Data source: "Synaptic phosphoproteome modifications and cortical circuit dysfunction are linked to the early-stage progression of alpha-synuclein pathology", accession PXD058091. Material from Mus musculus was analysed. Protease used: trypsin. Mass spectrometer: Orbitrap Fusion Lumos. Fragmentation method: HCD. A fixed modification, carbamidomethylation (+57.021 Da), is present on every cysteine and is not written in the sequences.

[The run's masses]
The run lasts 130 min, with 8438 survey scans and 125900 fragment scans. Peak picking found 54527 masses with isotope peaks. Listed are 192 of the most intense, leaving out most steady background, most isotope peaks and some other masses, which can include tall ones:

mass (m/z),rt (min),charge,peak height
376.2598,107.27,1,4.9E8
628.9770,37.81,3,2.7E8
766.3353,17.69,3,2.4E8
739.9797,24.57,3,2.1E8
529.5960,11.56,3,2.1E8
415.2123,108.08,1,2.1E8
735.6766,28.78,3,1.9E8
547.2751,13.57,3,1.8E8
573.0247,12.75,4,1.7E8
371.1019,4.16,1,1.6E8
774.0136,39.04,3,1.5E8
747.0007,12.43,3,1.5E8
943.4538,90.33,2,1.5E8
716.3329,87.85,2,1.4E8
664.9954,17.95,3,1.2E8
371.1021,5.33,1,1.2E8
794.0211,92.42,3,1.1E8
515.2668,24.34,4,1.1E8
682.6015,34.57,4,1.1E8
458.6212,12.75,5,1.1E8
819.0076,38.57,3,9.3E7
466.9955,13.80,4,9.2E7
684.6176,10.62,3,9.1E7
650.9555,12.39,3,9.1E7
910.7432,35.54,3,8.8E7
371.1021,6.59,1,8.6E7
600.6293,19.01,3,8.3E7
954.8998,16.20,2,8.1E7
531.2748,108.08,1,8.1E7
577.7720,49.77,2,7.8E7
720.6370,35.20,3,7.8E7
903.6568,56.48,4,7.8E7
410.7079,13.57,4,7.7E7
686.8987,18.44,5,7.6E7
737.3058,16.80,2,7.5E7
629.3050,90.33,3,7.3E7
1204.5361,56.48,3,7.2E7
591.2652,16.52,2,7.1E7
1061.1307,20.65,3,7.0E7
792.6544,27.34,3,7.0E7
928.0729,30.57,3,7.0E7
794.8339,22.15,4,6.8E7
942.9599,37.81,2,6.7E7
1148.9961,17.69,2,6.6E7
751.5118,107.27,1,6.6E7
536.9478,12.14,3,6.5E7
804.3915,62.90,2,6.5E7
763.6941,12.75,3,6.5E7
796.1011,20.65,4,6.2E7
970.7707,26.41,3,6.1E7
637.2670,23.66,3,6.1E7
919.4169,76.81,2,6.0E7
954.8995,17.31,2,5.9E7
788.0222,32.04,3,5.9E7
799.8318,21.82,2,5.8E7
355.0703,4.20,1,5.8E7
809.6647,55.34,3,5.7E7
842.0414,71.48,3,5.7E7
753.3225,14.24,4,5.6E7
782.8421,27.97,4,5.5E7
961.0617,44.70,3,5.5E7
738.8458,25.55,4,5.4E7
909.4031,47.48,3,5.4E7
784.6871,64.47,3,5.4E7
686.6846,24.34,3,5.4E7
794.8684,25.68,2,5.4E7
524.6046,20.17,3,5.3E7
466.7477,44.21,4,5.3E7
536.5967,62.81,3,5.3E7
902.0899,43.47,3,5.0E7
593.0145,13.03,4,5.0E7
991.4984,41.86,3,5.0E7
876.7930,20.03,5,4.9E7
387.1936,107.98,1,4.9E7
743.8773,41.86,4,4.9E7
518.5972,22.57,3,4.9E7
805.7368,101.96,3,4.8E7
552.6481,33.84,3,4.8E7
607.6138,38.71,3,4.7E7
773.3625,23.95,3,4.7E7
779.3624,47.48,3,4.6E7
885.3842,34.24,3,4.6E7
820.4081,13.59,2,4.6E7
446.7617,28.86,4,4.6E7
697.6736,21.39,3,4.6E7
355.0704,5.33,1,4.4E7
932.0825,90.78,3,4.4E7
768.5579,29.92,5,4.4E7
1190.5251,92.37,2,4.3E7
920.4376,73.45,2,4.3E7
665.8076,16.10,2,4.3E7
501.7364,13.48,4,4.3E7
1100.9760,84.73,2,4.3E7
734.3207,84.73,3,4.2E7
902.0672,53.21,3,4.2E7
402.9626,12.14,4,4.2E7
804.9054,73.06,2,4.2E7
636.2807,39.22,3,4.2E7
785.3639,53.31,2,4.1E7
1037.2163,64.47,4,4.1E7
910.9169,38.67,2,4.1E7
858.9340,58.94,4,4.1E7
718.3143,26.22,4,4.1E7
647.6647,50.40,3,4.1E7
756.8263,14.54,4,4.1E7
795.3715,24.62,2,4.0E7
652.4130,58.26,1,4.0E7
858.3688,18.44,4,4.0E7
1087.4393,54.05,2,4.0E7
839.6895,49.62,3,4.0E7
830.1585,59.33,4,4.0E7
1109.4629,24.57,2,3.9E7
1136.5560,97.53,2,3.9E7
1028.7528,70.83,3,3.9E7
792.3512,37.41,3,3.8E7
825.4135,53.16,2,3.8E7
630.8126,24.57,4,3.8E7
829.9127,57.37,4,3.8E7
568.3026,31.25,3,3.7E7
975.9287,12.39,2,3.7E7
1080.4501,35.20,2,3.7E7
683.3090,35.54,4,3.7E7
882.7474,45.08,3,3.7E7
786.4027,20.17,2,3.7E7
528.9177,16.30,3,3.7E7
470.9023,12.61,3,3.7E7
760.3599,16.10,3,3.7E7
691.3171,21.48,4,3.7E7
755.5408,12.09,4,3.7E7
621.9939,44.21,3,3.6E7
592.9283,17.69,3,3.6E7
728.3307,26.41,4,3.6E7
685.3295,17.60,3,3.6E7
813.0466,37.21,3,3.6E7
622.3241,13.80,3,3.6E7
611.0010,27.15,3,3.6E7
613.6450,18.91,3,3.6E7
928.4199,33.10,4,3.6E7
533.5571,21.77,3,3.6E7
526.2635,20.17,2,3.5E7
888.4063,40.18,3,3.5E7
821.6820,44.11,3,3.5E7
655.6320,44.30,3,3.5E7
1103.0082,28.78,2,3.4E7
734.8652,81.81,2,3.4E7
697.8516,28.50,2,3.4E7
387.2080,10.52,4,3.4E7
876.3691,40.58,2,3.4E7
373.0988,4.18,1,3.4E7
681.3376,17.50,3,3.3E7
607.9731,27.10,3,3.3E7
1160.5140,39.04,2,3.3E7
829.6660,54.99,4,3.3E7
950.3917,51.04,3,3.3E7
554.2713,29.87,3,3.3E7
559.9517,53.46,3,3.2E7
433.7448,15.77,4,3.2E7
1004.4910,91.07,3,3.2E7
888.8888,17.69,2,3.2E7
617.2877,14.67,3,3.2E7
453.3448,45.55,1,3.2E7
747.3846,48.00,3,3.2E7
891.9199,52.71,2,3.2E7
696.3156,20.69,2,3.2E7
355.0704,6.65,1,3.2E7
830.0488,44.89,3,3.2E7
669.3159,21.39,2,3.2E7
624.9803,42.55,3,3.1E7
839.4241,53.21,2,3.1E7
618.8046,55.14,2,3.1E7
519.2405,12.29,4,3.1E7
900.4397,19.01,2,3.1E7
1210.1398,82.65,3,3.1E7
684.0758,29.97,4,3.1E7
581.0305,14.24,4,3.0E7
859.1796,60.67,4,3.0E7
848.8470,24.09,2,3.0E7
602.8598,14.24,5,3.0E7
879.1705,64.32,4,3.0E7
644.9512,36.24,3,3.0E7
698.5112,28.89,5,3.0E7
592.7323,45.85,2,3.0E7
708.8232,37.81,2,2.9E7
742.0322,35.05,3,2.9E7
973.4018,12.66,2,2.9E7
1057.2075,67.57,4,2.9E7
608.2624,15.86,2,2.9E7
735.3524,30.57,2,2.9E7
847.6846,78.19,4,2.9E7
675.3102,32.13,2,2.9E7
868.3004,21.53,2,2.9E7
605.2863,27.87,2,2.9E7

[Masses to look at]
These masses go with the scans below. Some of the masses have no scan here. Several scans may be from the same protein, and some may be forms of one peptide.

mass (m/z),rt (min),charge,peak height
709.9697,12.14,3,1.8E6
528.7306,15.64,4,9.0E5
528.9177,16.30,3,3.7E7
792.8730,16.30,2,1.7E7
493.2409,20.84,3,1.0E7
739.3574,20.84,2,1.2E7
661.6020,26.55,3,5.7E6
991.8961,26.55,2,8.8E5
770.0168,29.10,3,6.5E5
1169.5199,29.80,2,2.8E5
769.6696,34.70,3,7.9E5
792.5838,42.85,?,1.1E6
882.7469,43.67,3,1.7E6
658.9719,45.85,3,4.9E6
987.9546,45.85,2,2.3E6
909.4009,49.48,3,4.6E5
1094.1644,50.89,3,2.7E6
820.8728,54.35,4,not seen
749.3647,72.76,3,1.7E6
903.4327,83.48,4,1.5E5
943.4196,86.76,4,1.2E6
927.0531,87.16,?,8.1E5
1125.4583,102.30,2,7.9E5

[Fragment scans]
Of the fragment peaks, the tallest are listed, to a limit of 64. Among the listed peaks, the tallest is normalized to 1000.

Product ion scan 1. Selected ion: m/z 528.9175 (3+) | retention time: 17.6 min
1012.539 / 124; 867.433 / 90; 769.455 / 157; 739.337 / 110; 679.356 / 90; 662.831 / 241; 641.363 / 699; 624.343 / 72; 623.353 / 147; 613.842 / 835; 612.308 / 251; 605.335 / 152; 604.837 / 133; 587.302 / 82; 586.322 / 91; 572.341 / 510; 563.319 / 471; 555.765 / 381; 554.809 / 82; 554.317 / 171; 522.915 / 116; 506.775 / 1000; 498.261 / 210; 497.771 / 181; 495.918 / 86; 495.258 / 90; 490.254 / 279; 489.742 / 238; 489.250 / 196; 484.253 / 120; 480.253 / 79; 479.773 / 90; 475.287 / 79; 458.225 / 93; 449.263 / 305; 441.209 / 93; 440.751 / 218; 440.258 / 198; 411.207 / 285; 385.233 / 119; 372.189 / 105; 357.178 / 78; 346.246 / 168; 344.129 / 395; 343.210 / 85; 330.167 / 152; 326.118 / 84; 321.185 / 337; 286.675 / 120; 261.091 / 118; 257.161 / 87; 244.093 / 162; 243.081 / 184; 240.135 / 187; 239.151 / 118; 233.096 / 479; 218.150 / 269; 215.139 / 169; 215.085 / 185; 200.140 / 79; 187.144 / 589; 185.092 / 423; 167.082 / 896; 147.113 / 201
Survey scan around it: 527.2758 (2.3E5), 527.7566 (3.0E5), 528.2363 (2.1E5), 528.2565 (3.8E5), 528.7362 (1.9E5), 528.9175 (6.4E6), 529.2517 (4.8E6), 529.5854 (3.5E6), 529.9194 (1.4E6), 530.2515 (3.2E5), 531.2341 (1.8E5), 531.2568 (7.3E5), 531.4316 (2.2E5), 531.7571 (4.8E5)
Marked peaks: 147.113: y1, 187.144: internal TL-CO, 200.140: y2-H2O, 215.139: internal TL, 218.150: y2, 233.096: a2, 243.081: b2-H2O, 244.093: internal DQ, 257.161: internal QK, 261.091: b2, 286.675: y5++, 321.185: y6-H3PO4++, 330.167: internal TLD, 344.129: b3-H2O, 346.246: y3, 357.178: internal LDQ, 372.189: internal DQK, 385.233: y7-H3PO4++, 449.263: y8-H3PO4++, 458.225: internal TLDQ, 475.287: y4, 489.250: y8-H2O++, 489.742: y8-NH3++, 506.775: y9-H3PO4++, 522.915: precursor-H2O+++, 555.765: y9++, 563.319: y10-H3PO4++, 572.341: y5, 612.308: y10++, 613.842: y11-H3PO4++, 641.363: y6-H3PO4, 662.831: y11++, 679.356: y12-H3PO4++, 739.337: y6, 769.455: y7-H3PO4, 867.433: y7, 1012.539: y9-H3PO4
Putative peptide: EMTLDQKS(ph)PEKAK
How sure: almost certain, 99%
From: Microtubule-associated protein 1A (Map1a, Q9QYR6)

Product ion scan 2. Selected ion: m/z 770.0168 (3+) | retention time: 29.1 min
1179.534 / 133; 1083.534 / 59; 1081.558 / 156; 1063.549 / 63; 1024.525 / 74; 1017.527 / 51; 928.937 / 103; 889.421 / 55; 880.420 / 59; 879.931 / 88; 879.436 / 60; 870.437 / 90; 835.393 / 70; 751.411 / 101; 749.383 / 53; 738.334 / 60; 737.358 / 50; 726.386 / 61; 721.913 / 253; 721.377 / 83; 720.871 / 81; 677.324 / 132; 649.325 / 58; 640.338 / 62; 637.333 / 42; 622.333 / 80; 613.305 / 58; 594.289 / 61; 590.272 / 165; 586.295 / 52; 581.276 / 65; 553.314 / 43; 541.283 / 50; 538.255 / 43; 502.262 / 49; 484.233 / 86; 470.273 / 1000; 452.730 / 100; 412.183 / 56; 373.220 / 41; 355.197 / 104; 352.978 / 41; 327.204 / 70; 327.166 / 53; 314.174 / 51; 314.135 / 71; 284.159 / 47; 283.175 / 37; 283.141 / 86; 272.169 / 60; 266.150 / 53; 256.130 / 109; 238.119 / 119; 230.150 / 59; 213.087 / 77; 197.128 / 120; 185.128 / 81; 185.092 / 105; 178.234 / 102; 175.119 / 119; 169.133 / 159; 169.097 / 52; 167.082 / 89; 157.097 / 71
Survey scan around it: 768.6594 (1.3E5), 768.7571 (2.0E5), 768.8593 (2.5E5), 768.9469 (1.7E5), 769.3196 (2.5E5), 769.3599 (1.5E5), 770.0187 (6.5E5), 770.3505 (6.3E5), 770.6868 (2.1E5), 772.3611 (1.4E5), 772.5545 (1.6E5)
Marked peaks: 157.097: internal PS-CO, 167.082: internal PS-H2O, 169.097: internal AP, 169.133: a2, 175.119: y1, 185.092: internal PS, 197.128: b2, 213.087: internal PD, 230.150: internal TK, 238.119: internal PSA-H2O, 256.130: internal PSA, 266.150: b3-H2O, 283.141: internal PGQ, 284.159: b3, 314.135: internal PDT, 327.204: a4, 355.197: b4, 373.220: y3, 412.183: internal PGQE, 470.273: y4, 484.233: y8++, 541.283: y10-H3PO4++, 553.314: y5-H3PO4, 581.276: y10-H2O++, 590.272: y10++, 637.333: b7, 640.338: y6-H3PO4, 737.358: precursor-H3PO4+++, 835.393: b9-H3PO4, 1081.558: y10-H3PO4, 1179.534: y10
Putative peptide: VPSAPGQES(ph)PVPDTKST(ph)PPTR
How sure: more likely than not, 80%
Also possible: VPSAPGQES(ph)PVPDTKS(ph)TPPTR, less likely, 15%
From: Microtubule-associated protein 1A (Map1a, Q9QYR6)

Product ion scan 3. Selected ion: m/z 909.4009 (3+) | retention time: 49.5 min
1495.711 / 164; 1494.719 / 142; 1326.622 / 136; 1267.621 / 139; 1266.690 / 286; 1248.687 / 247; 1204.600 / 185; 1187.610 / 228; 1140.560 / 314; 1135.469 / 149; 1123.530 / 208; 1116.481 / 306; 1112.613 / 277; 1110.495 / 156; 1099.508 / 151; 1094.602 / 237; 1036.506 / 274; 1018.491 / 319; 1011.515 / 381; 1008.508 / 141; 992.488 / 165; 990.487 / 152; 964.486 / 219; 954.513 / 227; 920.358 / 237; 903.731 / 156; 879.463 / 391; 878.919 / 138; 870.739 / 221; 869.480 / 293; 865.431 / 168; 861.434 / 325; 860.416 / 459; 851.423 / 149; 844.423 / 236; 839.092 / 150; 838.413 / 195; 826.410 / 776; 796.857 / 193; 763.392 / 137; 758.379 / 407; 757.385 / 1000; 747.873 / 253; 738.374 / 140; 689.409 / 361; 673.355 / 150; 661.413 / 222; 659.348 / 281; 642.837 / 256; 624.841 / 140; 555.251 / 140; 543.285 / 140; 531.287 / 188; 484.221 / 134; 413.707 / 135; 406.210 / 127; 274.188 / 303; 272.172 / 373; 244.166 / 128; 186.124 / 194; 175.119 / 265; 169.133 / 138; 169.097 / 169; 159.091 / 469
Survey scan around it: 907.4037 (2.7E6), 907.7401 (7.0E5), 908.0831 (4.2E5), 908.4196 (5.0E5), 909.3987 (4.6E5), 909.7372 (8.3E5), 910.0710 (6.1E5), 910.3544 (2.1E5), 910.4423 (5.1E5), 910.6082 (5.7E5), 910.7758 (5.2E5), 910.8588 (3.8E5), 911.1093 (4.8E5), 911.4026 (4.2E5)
Marked peaks: 159.091: immonium W, 175.119: y1, 274.188: y2, 413.707: y7-H3PO4++, 484.221: internal PAWE, 531.287: y4, 555.251: y9++, 747.873: y13-H3PO4++, 757.385: y6, 796.857: y13++, 826.410: y7-H3PO4, 903.731: precursor-NH3+++, 920.358: b8-H2O, 1011.515: y9-H3PO4, 1036.506: b10-H3PO4, 1116.481: b10-H2O, 1140.560: y10-H3PO4, 1204.600: b12-H3PO4, 1494.719: y13-H3PO4, 1495.711: y13-H3PO4 iso1
Putative peptide: ETS(ph)PTRGEPVPAWEGKS(ph)PEQEVR
How sure: about even, 60%
Also possible: ET(ph)SPTRGEPVPAWEGKS(ph)PEQEVR, less likely, 15%; ETSPT(ph)RGEPVPAWEGKS(ph)PEQEVR, less likely, 10%
From: Microtubule-associated protein 1A (Map1a, Q9QYR6)

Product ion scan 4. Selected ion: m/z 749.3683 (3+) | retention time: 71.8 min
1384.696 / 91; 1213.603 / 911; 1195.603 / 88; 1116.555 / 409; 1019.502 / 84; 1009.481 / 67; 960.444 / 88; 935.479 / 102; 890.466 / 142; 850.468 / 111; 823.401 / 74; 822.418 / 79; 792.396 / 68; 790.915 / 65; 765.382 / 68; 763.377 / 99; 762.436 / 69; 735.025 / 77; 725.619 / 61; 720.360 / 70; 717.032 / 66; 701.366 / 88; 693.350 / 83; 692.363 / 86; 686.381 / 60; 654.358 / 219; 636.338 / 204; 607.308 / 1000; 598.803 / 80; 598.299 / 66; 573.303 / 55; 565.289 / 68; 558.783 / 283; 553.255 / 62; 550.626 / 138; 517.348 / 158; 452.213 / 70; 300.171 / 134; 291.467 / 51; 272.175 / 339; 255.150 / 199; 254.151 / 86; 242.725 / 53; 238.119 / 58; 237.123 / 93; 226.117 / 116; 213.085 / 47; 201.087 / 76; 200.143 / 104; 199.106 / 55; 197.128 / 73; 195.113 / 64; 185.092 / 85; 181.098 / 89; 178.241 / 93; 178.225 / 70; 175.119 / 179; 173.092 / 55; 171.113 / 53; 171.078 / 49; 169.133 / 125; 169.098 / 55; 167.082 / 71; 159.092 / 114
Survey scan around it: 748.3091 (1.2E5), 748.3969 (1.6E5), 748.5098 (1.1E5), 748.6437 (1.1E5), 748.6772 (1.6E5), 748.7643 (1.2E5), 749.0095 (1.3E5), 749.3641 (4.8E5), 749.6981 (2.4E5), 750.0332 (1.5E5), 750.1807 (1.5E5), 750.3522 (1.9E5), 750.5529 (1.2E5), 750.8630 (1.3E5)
Marked peaks: 159.092: immonium W, 169.133: internal PV-CO, 171.113: internal GL, 173.092: internal AE-CO, 175.119: y1, 195.113: internal PP, 197.128: internal PV, 201.087: internal AE, 254.151: internal PVG, 272.175: a2, 300.171: b2, 517.348: y4, 558.783: y9++, 598.299: y10-H2O++, 598.803: y10-H2O++ iso1, 607.308: y10++, 692.363: y12++, 822.418: b8-H3PO4, 890.466: y7, 1019.502: y8, 1116.555: y9, 1195.603: y10-H2O, 1213.603: y10
Putative peptide: WLAES(ph)PVGLPPEEEDKLTR
How sure: almost certain, 99%
From: Microtubule-associated protein 1A (Map1a, Q9QYR6)

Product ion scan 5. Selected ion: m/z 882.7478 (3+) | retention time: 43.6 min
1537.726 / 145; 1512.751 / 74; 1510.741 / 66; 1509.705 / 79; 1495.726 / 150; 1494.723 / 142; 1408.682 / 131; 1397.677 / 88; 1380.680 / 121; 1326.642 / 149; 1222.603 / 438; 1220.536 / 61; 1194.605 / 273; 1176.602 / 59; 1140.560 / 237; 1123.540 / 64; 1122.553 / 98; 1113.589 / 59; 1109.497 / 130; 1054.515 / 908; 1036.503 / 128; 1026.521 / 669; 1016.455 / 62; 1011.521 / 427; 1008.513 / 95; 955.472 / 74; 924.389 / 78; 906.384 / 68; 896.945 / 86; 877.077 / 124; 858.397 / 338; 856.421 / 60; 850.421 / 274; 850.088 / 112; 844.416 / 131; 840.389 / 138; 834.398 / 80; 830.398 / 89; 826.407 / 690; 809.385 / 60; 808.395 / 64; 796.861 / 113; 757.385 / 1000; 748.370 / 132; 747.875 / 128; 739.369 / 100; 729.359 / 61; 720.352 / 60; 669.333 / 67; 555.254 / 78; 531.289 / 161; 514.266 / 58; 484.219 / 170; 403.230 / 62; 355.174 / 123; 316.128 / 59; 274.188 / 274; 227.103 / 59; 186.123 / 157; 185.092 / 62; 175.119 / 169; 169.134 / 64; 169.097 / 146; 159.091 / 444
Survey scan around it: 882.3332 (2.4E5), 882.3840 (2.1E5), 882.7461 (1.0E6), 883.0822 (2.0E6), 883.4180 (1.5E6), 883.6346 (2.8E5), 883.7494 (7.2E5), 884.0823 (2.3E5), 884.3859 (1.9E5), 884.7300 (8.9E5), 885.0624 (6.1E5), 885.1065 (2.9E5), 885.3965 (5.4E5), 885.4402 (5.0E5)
Marked peaks: 159.091: immonium W, 169.097: internal PA, 175.119: y1, 185.092: internal SP, 186.123: internal GK, 227.103: internal EP, 274.188: y2, 316.128: internal WE, 355.174: internal PAW, 403.230: y3, 484.219: internal PAWE, 514.266: y4-NH3, 531.289: y4, 555.254: y9++, 669.333: internal PAWEGK, 729.359: b7, 739.369: y6-H2O, 747.875: y13-H3PO4++, 748.370: y13-H3PO4++ iso1, 757.385: y6, 796.861: y13++, 826.407: y7-H3PO4, 830.398: a8, 840.389: b8-H2O, 850.088: precursor-H3PO4+++, 850.421: precursor-H3PO4+++ iso1, 858.397: b8, 877.077: precursor-NH3+++, 924.389: y7, 1011.521: y9-H3PO4, 1026.521: a10, 1036.503: b10-H2O, 1054.515: b10, 1109.497: y9, 1140.560: y10-H3PO4, 1194.605: a12, 1220.536: y10-H2O, 1222.603: b12, 1326.642: y11-H3PO4, 1397.677: y12-H3PO4, 1408.682: b13, 1494.723: y13-H3PO4, 1495.726: y13-H3PO4 iso1, 1537.726: b14
Putative peptide: ETSPTRGEPVPAWEGKS(ph)PEQEVR
How sure: almost certain, 99%
From: Microtubule-associated protein 1A (Map1a, Q9QYR6)

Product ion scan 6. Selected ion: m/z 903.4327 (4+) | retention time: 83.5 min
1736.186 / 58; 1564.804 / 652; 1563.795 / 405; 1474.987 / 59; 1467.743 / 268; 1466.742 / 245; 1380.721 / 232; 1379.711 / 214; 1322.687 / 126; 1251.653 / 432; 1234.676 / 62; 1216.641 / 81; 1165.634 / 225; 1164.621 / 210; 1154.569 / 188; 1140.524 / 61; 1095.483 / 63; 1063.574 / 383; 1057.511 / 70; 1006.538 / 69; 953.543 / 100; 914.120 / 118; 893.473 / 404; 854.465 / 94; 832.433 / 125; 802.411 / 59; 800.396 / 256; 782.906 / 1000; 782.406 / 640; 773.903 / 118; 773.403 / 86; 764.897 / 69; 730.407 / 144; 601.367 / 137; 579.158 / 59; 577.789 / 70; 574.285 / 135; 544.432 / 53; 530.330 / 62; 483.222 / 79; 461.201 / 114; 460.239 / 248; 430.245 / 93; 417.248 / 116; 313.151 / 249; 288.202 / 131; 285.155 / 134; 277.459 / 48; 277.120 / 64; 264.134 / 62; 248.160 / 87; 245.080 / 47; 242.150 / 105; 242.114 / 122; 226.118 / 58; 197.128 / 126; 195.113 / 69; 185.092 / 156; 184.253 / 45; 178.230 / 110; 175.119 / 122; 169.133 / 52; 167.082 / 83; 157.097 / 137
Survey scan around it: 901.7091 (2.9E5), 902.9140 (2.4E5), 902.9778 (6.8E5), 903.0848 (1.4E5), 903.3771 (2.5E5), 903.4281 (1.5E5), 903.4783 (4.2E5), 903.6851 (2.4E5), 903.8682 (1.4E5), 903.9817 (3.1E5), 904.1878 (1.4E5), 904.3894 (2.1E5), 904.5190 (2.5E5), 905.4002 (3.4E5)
Marked peaks: 157.097: a2, 167.082: b2-H2O, 185.092: b2, 248.160: y2, 460.239: y4, 461.201: b4, 574.285: b5, 577.789: y11++, 1057.511: y10, 1154.569: y11
Putative peptide: SPFEIIS(ph)PPASPPEMTGQRVPSAPGQESPVPDTK
How sure: about even, 40%
Also possible: SPFEIISPPAS(ph)PPEMTGQRVPSAPGQESPVPDTK, less likely, 15%; another sequence or form, about even, 45%
From: Microtubule-associated protein 1A (Map1a, Q9QYR6), if the peptide is right
Likely co-fragmented peptide: AAVPSGASTGIYEALELR/2 at m/z 902.98, with 175.119: y1, 242.150: b3, 288.202: y2, 417.248: y3, 530.330: y4, 601.367: y5, 730.407: y6, 893.473: y7, 1063.574: y9, 1164.621: y10, 1251.653: y11, 1322.687: y12, 1379.711: y13, 1466.742: y14, 1563.795: y15

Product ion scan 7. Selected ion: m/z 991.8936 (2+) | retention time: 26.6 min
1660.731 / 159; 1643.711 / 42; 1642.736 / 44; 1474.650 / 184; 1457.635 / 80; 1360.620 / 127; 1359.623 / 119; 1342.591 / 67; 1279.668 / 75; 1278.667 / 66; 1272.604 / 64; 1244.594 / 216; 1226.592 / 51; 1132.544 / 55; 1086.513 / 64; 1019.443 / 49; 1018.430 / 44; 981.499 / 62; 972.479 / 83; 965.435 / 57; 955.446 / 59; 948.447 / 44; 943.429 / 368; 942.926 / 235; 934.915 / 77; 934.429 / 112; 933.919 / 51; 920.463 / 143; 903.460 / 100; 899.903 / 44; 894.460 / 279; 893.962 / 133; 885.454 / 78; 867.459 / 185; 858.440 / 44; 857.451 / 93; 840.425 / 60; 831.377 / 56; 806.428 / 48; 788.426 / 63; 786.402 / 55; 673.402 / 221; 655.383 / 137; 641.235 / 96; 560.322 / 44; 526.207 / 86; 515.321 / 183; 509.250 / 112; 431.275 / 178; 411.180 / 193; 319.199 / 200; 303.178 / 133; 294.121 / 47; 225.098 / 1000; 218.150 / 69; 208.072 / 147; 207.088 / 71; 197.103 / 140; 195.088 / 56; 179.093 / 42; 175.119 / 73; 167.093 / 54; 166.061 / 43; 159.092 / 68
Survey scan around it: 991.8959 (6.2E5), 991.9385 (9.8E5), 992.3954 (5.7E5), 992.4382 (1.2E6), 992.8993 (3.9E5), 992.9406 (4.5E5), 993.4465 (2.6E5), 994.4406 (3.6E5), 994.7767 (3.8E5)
Marked peaks: 159.092: immonium W, 175.119: y1, 197.103: a2, 207.088: b2-H2O, 225.098: b2, 303.178: y3, 411.180: b3, 431.275: y4, 526.207: b4, 560.322: y5, 641.235: b5, 673.402: y6, 788.426: y7, 857.451: y8-H3PO4, 972.479: y9-H3PO4, 1086.513: y10-H3PO4, 1244.594: y12-H3PO4, 1359.623: y13-H3PO4, 1360.620: y13-H3PO4 iso1, 1474.650: y14-H3PO4, 1660.731: y15-H3PO4
Putative peptide: SHWDDGTNDS(ph)DLEKGAR
How sure: highly likely, 90%
From: Microtubule-associated protein 1A (Map1a, Q9QYR6)

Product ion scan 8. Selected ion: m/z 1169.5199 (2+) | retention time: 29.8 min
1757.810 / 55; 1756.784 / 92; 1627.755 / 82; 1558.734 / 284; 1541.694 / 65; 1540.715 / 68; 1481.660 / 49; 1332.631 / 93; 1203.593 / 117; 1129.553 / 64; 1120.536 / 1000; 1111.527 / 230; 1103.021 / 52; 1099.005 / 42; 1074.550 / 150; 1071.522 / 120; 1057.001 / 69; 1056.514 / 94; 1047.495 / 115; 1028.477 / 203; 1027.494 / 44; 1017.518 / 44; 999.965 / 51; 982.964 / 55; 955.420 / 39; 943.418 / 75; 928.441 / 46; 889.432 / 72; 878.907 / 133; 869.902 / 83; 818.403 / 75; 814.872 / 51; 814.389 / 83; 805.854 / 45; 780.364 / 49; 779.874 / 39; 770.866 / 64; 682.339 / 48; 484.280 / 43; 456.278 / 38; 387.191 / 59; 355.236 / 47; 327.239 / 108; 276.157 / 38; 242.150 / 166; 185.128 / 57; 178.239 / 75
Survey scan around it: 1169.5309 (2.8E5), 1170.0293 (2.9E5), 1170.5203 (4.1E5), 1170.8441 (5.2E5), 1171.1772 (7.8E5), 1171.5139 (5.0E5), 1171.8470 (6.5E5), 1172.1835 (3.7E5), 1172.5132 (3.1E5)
Marked peaks: 185.128: b2, 242.150: b3, 276.157: y2, 327.239: a4, 355.236: b4, 387.191: y3-H2O, 456.278: a5, 484.280: b5, 682.339: b7-H3PO4, 770.866: y13-H2O++, 779.874: y13++, 814.389: y14-H3PO4++, 818.403: y6, 878.907: y15-H3PO4++, 889.432: y7, 943.418: y16-H3PO4++, 982.964: b18-H3PO4++, 999.965: y17-H3PO4++, 1017.518: y8, 1028.477: y18-H3PO4++, 1047.495: b19-H3PO4++, 1074.550: y9, 1120.536: precursor-H3PO4++, 1203.593: y10, 1332.631: y11, 1540.715: y13-H2O, 1541.694: y13-NH3, 1558.734: y13, 1627.755: y14-H3PO4, 1756.784: y15-H3PO4
Putative peptide: ALGLEES(ph)PEEEGKAREQEEK
How sure: highly likely, 90%
From: Microtubule-associated protein 1A (Map1a, Q9QYR6)

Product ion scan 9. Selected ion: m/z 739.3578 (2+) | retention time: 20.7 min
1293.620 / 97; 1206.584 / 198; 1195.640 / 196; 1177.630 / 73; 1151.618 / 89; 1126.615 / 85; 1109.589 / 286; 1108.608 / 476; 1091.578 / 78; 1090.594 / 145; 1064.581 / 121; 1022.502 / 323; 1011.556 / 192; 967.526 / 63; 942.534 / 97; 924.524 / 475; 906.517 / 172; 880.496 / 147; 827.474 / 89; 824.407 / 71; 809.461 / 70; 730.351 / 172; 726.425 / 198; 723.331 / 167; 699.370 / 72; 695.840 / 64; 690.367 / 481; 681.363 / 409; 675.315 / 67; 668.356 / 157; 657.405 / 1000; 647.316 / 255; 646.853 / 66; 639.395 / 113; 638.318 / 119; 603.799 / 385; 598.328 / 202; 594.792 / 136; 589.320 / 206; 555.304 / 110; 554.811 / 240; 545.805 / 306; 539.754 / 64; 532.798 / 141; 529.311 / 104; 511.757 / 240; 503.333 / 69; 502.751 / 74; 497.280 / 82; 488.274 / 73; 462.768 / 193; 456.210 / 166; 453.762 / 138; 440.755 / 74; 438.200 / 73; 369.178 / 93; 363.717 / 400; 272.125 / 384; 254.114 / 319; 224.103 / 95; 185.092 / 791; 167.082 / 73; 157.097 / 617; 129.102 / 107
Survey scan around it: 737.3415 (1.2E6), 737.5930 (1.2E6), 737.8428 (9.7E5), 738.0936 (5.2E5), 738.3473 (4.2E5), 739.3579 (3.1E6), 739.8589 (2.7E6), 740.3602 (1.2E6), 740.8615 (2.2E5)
Marked peaks: 129.102: y1-H2O, 157.097: a2, 167.082: b2-H2O, 185.092: b2, 254.114: b3-H2O, 272.125: b3, 363.717: y7-H3PO4++, 369.178: b4, 438.200: b5-H2O, 456.210: b5, 462.768: y9-H3PO4++, 502.751: y9-H2O++, 503.333: y4, 511.757: y9++, 554.811: y11-H3PO4++, 594.792: y11-H2O++, 598.328: y12-H3PO4++, 603.799: y11++, 639.395: y6-H2O, 646.853: y13-H3PO4++, 647.316: y12++, 657.405: y6, 690.367: precursor-H3PO4++, 695.840: y13++, 723.331: b8-H3PO4, 726.425: y7-H3PO4, 730.351: precursor-H2O++, 824.407: y7, 827.474: y8-H3PO4, 924.524: y9-H3PO4, 1011.556: y10-H3PO4, 1022.502: y9, 1108.608: y11-H3PO4, 1195.640: y12-H3PO4, 1206.584: y11, 1293.620: y12
Putative peptide: SPSPSPTS(ph)PGSLRK
How sure: almost certain, 99%
From: Serine/threonine-protein kinase DCLK1 (Dclk1, Q9JLM8)

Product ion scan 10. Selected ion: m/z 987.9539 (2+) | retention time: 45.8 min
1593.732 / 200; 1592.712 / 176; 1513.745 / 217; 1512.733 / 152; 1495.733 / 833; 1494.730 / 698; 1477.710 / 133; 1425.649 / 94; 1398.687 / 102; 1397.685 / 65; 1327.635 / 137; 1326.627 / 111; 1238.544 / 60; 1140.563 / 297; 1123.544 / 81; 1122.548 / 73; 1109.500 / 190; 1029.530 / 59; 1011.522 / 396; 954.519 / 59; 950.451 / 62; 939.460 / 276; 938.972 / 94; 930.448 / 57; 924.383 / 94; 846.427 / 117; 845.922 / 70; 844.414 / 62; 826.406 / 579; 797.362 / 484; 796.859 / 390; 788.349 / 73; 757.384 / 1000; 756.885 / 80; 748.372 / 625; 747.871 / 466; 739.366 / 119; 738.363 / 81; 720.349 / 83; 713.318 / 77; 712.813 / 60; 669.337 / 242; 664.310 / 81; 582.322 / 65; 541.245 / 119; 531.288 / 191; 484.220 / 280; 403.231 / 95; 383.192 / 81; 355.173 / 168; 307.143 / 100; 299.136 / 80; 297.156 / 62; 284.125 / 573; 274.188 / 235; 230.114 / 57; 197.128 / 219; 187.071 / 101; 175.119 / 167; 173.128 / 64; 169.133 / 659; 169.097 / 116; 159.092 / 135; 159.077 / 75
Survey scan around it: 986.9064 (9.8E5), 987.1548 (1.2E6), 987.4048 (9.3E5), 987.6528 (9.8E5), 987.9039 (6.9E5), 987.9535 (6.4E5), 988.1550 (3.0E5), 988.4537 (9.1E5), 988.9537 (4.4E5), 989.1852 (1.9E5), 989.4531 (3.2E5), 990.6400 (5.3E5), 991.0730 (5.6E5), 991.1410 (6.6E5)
Relative to scan 5, this peptide measures about 671.33 Da lighter. Shared peaks include that scan's y1, y2, y3, y4, y6, y7, y9 and y13++. Shifted by that mass: scan 5's b8 to 187.071 (b2 here), b10 to 383.192 (b4 here).
Marked peaks: 159.077: a2, 159.092: immonium W, 169.097: internal PA, 169.133: internal PV-CO, 175.119: y1, 187.071: b2, 197.128: internal PV, 274.188: y2, 284.125: b3, 383.192: b4, 403.231: y3, 484.220: internal PAWE, 531.288: y4, 541.245: internal PAWEG, 669.337: internal PAWEGK, 712.813: y11++, 713.318: y11++ iso1, 747.871: y13-H3PO4++, 748.372: y13-H3PO4++ iso1, 757.384: y6, 788.349: y13-NH3++, 796.859: y13++, 797.362: y13++ iso1, 826.406: y7-H3PO4, 924.383: y7, 938.972: precursor-H3PO4++, 1011.522: y9-H3PO4, 1109.500: y9, 1140.563: y10-H3PO4, 1238.544: y10, 1397.685: y12-H3PO4, 1398.687: y12-H3PO4 iso1, 1494.730: y13-H3PO4, 1495.733: y13-H3PO4 iso1, 1592.712: y13
Putative peptide: GEPVPAWEGKS(ph)PEQEVR
How sure: almost certain, 99%
From: Microtubule-associated protein 1A (Map1a, Q9QYR6)

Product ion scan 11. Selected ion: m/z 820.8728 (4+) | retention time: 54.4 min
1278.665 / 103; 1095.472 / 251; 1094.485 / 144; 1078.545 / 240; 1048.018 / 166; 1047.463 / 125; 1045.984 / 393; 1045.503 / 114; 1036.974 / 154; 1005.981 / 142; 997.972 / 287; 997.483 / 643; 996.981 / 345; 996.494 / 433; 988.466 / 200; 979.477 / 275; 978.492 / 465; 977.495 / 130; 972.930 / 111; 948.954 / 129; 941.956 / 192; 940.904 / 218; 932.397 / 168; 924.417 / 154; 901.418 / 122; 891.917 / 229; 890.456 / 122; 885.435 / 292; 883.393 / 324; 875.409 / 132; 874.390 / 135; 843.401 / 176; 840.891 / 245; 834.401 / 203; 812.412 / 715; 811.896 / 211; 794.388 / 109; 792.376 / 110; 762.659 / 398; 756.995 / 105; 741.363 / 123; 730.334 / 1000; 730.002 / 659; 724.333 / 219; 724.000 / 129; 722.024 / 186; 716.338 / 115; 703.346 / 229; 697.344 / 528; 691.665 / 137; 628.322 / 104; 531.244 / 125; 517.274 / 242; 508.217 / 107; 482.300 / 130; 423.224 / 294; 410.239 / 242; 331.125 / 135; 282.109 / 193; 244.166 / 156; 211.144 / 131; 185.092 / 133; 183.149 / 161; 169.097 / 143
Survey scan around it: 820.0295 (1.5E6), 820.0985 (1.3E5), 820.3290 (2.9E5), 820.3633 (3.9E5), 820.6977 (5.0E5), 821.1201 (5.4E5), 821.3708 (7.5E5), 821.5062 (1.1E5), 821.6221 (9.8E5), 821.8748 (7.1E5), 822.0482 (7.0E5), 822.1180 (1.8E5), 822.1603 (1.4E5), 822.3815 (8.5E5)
Marked peaks: 169.097: b2, 244.166: y2, 331.125: internal SQD, 410.239: y4-H3PO4, 482.300: b5, 508.217: y4, 794.388: b8-H2O, 812.412: b8, 883.393: y16-H3PO4++, 978.492: b10-H2O, 979.477: b10-NH3, 996.494: b10, 1094.485: y19++
Putative peptide: APISLSQDPSPPLNGS(ph)TTSCGPDRRTPS(ph)PK
How sure: less likely, 20%
Also possible: APISLSQDPSPPLNGSTTS(ph)CGPDRRTPS(ph)PK, less likely, 20%; APISLSQDPS(ph)PPLNGSTTSCGPDRRTPS(ph)PK, less likely, 10%; APISLSQDPSPPLNGST(ph)TSCGPDRRTPS(ph)PK, less likely, 10%; another sequence or form, about even, 40%
From: Microtubule-associated protein 1A (Map1a, Q9QYR6), if the peptide is right

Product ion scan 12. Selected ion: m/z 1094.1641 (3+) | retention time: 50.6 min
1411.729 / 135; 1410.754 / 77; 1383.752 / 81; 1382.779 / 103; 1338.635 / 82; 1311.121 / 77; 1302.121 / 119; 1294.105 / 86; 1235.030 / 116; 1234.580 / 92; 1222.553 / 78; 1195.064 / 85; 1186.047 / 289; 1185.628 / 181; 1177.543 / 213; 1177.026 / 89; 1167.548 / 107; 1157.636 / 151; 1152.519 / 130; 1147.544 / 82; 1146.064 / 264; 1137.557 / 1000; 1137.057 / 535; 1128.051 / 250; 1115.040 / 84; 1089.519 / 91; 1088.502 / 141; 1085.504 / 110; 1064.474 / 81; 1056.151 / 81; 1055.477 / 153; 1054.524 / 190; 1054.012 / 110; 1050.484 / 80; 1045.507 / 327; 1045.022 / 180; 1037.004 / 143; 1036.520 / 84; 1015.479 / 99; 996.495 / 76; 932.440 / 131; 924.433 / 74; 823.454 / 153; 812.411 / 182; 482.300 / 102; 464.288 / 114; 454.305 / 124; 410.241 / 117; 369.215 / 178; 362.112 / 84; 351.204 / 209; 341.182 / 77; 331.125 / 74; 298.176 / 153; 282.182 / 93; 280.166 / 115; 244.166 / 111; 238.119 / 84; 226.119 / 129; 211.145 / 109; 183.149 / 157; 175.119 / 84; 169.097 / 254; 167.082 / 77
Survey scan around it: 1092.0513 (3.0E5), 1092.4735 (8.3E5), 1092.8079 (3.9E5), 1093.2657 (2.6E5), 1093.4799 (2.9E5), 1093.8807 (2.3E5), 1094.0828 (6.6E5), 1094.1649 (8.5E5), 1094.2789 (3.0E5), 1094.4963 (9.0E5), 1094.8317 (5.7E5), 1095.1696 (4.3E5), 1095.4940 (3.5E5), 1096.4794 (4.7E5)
Marked peaks: 169.097: b2, 244.166: y2, 280.166: internal PIS-H2O, 282.182: b3, 298.176: internal PIS, 331.125: internal SQD, 351.204: b4-H2O, 362.112: internal PS(ph)P, 369.215: b4, 410.241: y4-H3PO4, 454.305: a5, 464.288: b5-H2O, 482.300: b5, 812.411: b8, 1054.012: y20-H3PO4++, 1088.502: precursor-NH3+++, 1186.047: y22-H3PO4++, 1235.030: y22++
Putative peptide: APISLSQDPS(ph)PPLNGSTTSCGPDRRTPS(ph)PK
How sure: less likely, 25%
Also possible: APISLSQDPSPPLNGSTTSCGPDRRT(ph)PS(ph)PK, less likely, 20%; APISLSQDPS(ph)PPLNGSTTSCGPDRRT(ph)PSPK, less likely, 10%; APISLSQDPSPPLNGSTTS(ph)CGPDRRTPS(ph)PK, less likely, 5%; another sequence or form, about even, 40%
From: Microtubule-associated protein 1A (Map1a, Q9QYR6), if the peptide is right

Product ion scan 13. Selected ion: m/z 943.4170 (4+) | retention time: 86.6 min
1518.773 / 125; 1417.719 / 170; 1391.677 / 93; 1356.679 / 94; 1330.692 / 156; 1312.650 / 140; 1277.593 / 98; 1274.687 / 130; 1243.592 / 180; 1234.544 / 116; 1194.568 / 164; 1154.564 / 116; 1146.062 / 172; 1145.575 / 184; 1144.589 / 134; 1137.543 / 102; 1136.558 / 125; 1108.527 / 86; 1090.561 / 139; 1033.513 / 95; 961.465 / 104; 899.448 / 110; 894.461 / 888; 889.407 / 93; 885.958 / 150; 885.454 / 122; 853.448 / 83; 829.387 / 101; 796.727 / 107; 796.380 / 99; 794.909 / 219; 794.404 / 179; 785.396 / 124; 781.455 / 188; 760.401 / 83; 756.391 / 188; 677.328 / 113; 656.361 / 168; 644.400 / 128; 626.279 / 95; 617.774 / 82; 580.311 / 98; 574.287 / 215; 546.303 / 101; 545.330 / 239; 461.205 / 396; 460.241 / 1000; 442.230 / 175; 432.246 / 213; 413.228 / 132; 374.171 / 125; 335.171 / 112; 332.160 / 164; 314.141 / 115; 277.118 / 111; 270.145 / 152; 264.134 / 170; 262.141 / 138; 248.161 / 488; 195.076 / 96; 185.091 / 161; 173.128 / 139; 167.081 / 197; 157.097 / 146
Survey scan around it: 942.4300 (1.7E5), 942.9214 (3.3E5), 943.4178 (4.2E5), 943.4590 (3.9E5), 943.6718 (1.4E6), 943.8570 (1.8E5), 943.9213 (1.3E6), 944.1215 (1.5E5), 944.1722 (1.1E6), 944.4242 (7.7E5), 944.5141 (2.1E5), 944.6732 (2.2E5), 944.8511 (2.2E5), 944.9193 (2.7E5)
Marked peaks: none
Putative peptide: no peptide assigned

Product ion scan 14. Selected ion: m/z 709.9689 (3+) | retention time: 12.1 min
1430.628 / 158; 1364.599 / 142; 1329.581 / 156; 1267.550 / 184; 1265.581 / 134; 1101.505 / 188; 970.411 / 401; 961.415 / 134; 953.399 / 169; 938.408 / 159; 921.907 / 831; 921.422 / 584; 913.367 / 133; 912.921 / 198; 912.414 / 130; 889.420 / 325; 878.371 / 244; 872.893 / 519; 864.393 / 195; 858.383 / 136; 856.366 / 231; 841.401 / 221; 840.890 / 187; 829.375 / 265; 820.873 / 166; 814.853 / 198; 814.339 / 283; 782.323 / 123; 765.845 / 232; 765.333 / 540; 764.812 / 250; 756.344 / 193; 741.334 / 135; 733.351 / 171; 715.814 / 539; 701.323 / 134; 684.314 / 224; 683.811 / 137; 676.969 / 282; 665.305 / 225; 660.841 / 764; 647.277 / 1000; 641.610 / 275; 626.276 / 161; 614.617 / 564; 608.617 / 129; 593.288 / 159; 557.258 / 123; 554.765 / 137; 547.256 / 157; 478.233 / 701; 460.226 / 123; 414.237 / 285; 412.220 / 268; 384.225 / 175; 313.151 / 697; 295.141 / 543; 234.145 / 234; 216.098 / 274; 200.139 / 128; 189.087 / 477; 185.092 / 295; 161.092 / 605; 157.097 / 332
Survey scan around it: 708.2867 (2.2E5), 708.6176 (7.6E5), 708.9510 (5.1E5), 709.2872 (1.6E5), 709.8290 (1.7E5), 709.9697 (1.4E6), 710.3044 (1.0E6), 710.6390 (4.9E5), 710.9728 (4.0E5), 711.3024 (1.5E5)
Marked peaks: 161.092: a2, 189.087: b2, 234.145: y2, 295.141: internal PSQ-H2O, 313.151: internal PSQ, 412.220: internal PSQV, 414.237: y4-CH4SO, 460.226: y4-H2O, 478.233: y4, 547.256: y5-H3PO4, 557.258: y10-H3PO4++, 647.277: y17+++, 665.305: b13-NH3++, 684.314: b7-NH3, 715.814: y13-H3PO4++, 741.334: y7-H3PO4, 764.812: y13++, 814.339: y14++, 829.375: y15-H3PO4++, 856.366: y8-H3PO4, 872.893: y16-H3PO4++, 878.371: y15++, 913.367: y16-NH3++, 921.422: y17-H3PO4++, 938.408: y17-CH4SO++, 961.415: y17-H2O++, 970.411: y17++, 1329.581: b13-NH3, 1430.628: y13-H3PO4
Putative peptide: STPSQVTSEEKDGHS(ph)PM(ox)SK
How sure: almost certain, 98%
From: Microtubule-associated protein 1A (Map1a, Q9QYR6)

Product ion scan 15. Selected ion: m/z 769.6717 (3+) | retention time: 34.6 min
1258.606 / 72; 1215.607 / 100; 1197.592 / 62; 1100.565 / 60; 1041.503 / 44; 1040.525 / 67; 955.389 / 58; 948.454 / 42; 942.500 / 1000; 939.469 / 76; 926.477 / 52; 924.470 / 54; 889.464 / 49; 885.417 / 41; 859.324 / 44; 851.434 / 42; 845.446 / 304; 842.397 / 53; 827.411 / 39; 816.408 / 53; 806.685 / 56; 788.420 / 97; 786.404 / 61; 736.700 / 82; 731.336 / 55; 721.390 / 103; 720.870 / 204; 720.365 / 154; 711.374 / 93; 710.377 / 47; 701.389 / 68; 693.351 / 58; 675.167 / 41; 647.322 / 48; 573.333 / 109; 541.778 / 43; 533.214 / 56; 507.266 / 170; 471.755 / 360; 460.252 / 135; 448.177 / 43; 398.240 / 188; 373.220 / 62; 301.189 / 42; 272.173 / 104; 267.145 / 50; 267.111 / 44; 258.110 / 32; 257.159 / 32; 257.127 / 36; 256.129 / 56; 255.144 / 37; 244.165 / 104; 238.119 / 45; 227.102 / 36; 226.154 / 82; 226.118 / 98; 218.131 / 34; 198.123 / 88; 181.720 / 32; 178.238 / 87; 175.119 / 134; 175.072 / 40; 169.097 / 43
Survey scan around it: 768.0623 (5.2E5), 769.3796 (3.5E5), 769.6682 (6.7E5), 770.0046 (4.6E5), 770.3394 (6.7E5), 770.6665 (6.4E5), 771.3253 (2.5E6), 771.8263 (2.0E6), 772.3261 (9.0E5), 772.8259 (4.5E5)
Marked peaks: 169.097: internal PA, 175.072: internal SS, 175.119: y1, 198.123: b2-H3PO4, 238.119: internal PAS-H2O, 255.144: y2-NH3, 256.129: internal PAS, 267.111: b5-H3PO4++, 272.173: y2, 373.220: y3, 448.177: b9-H3PO4++, 460.252: y4, 471.755: y9++, 533.214: b5-H3PO4, 541.778: y11-H2O++, 573.333: y5, 701.389: y6, 788.420: y7, 845.446: y8, 859.324: b17-NH3++, 942.500: y9, 1100.565: y11, 1197.592: y12-H2O, 1215.607: y12
Putative peptide: S(ph)KS(ph)PASTSSVN(deam)GTPGSQLSTPR
How sure: highly likely, 85%
Also possible: another sequence or form, less likely, 15%
From: Serine/threonine-protein kinase DCLK1 (Dclk1, Q9JLM8)

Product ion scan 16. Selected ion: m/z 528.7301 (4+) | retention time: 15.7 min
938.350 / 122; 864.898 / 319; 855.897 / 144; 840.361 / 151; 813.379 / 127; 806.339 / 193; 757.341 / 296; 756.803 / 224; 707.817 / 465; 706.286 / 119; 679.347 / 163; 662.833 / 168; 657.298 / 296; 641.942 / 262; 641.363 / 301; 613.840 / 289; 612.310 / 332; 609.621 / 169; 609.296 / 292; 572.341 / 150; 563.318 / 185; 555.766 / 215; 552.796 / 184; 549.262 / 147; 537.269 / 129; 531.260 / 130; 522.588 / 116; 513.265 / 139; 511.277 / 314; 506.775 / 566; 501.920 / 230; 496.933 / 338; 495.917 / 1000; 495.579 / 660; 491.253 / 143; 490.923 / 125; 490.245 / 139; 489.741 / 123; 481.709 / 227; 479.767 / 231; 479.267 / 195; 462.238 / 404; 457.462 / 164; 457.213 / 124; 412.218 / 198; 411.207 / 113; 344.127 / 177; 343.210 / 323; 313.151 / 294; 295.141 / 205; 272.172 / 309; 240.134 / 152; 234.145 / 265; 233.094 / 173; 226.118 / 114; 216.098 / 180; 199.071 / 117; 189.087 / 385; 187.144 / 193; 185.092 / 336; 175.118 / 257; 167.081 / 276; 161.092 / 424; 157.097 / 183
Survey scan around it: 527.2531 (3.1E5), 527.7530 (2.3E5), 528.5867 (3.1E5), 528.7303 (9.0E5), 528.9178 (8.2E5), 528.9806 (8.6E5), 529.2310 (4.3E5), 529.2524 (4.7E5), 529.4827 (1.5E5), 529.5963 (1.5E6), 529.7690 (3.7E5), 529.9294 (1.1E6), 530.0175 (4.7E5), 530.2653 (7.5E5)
Against scan 14, this peptide measures about 15.99 Da lighter. Shared peaks include scan 14's b2 and y2. Moved by the same mass, divided by the ion's charge: scan 14's y4 to 462.238, y13++ to 756.803, y14++ to 806.339, y17+++ to 641.942.
Marked peaks: 161.092: a2, 189.087: b2, 234.145: y2, 295.141: internal PSQ-H2O, 313.151: internal PSQ, 412.218: internal PSQV, 462.238: y4, 481.709: y17++++, 513.265: internal PSQVT, 531.260: y5-H3PO4, 549.262: y10-H3PO4++, 641.942: y17+++, 657.298: y12-H3PO4++, 706.286: y12++, 707.817: y13-H3PO4++, 756.803: y13++, 806.339: y14++, 840.361: y8-H3PO4, 864.898: y16-H3PO4++, 938.350: y8
Putative peptide: STPSQVTSEEKDGHS(ph)PMSK
How sure: almost certain, 98%
From: Microtubule-associated protein 1A (Map1a, Q9QYR6)

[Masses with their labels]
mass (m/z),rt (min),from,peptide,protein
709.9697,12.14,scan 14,STPSQVTSEEKDGHS(ph)PM(ox)SK,Map1a
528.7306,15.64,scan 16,STPSQVTSEEKDGHS(ph)PMSK,Map1a
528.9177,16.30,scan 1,EMTLDQKS(ph)PEKAK,Map1a
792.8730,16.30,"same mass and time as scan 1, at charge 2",EMTLDQKS(ph)PEKAK,Map1a
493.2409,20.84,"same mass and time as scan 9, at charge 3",SPSPSPTS(ph)PGSLRK,Dclk1
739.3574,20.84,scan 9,SPSPSPTS(ph)PGSLRK,Dclk1
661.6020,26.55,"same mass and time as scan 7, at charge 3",SHWDDGTNDS(ph)DLEKGAR,Map1a
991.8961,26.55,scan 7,SHWDDGTNDS(ph)DLEKGAR,Map1a
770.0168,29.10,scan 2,VPSAPGQES(ph)PVPDTKST(ph)PPTR (site uncertain),Map1a
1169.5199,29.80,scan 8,ALGLEES(ph)PEEEGKAREQEEK,Map1a
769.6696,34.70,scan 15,S(ph)KS(ph)PASTSSVN(deam)GTPGSQLSTPR,Dclk1
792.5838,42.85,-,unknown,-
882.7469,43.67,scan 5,ETSPTRGEPVPAWEGKS(ph)PEQEVR,Map1a
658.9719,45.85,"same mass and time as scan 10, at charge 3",GEPVPAWEGKS(ph)PEQEVR,Map1a
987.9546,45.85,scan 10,GEPVPAWEGKS(ph)PEQEVR,Map1a
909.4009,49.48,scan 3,ETS(ph)PTRGEPVPAWEGKS(ph)PEQEVR (site uncertain),Map1a
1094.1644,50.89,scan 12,APISLSQDPS(ph)PPLNGSTTSCGPDRRTPS(ph)PK (only a guess),"Map1a, if the peptide is right"
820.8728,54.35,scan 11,APISLSQDPSPPLNGS(ph)TTSCGPDRRTPS(ph)PK (only a guess),"Map1a, if the peptide is right"
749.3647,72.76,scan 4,WLAES(ph)PVGLPPEEEDKLTR,Map1a
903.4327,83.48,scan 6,SPFEIIS(ph)PPASPPEMTGQRVPSAPGQESPVPDTK (only a guess),"Map1a, if the peptide is right"
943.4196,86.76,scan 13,unknown,-
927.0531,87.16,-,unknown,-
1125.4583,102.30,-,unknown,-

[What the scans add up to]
- Scans 1, 2, 3, 4, 5, 7, 8, 10, 14 and 16: 8 peptides of Microtubule-associated protein 1A (Map1a, Q9QYR6). These scans cover residues 1573-1585, 1600-1619, 1632-1654, 1743-1761, 1781-1801, 2073-2089 and 2623-2641 of its 2776 residues. Scans 6, 11 and 12 may belong here too.
- Scans 9 and 15: 2 peptides of Serine/threonine-protein kinase DCLK1 (Dclk1, Q9JLM8). These scans cover residues 305-326 and 330-343 of its 756 residues.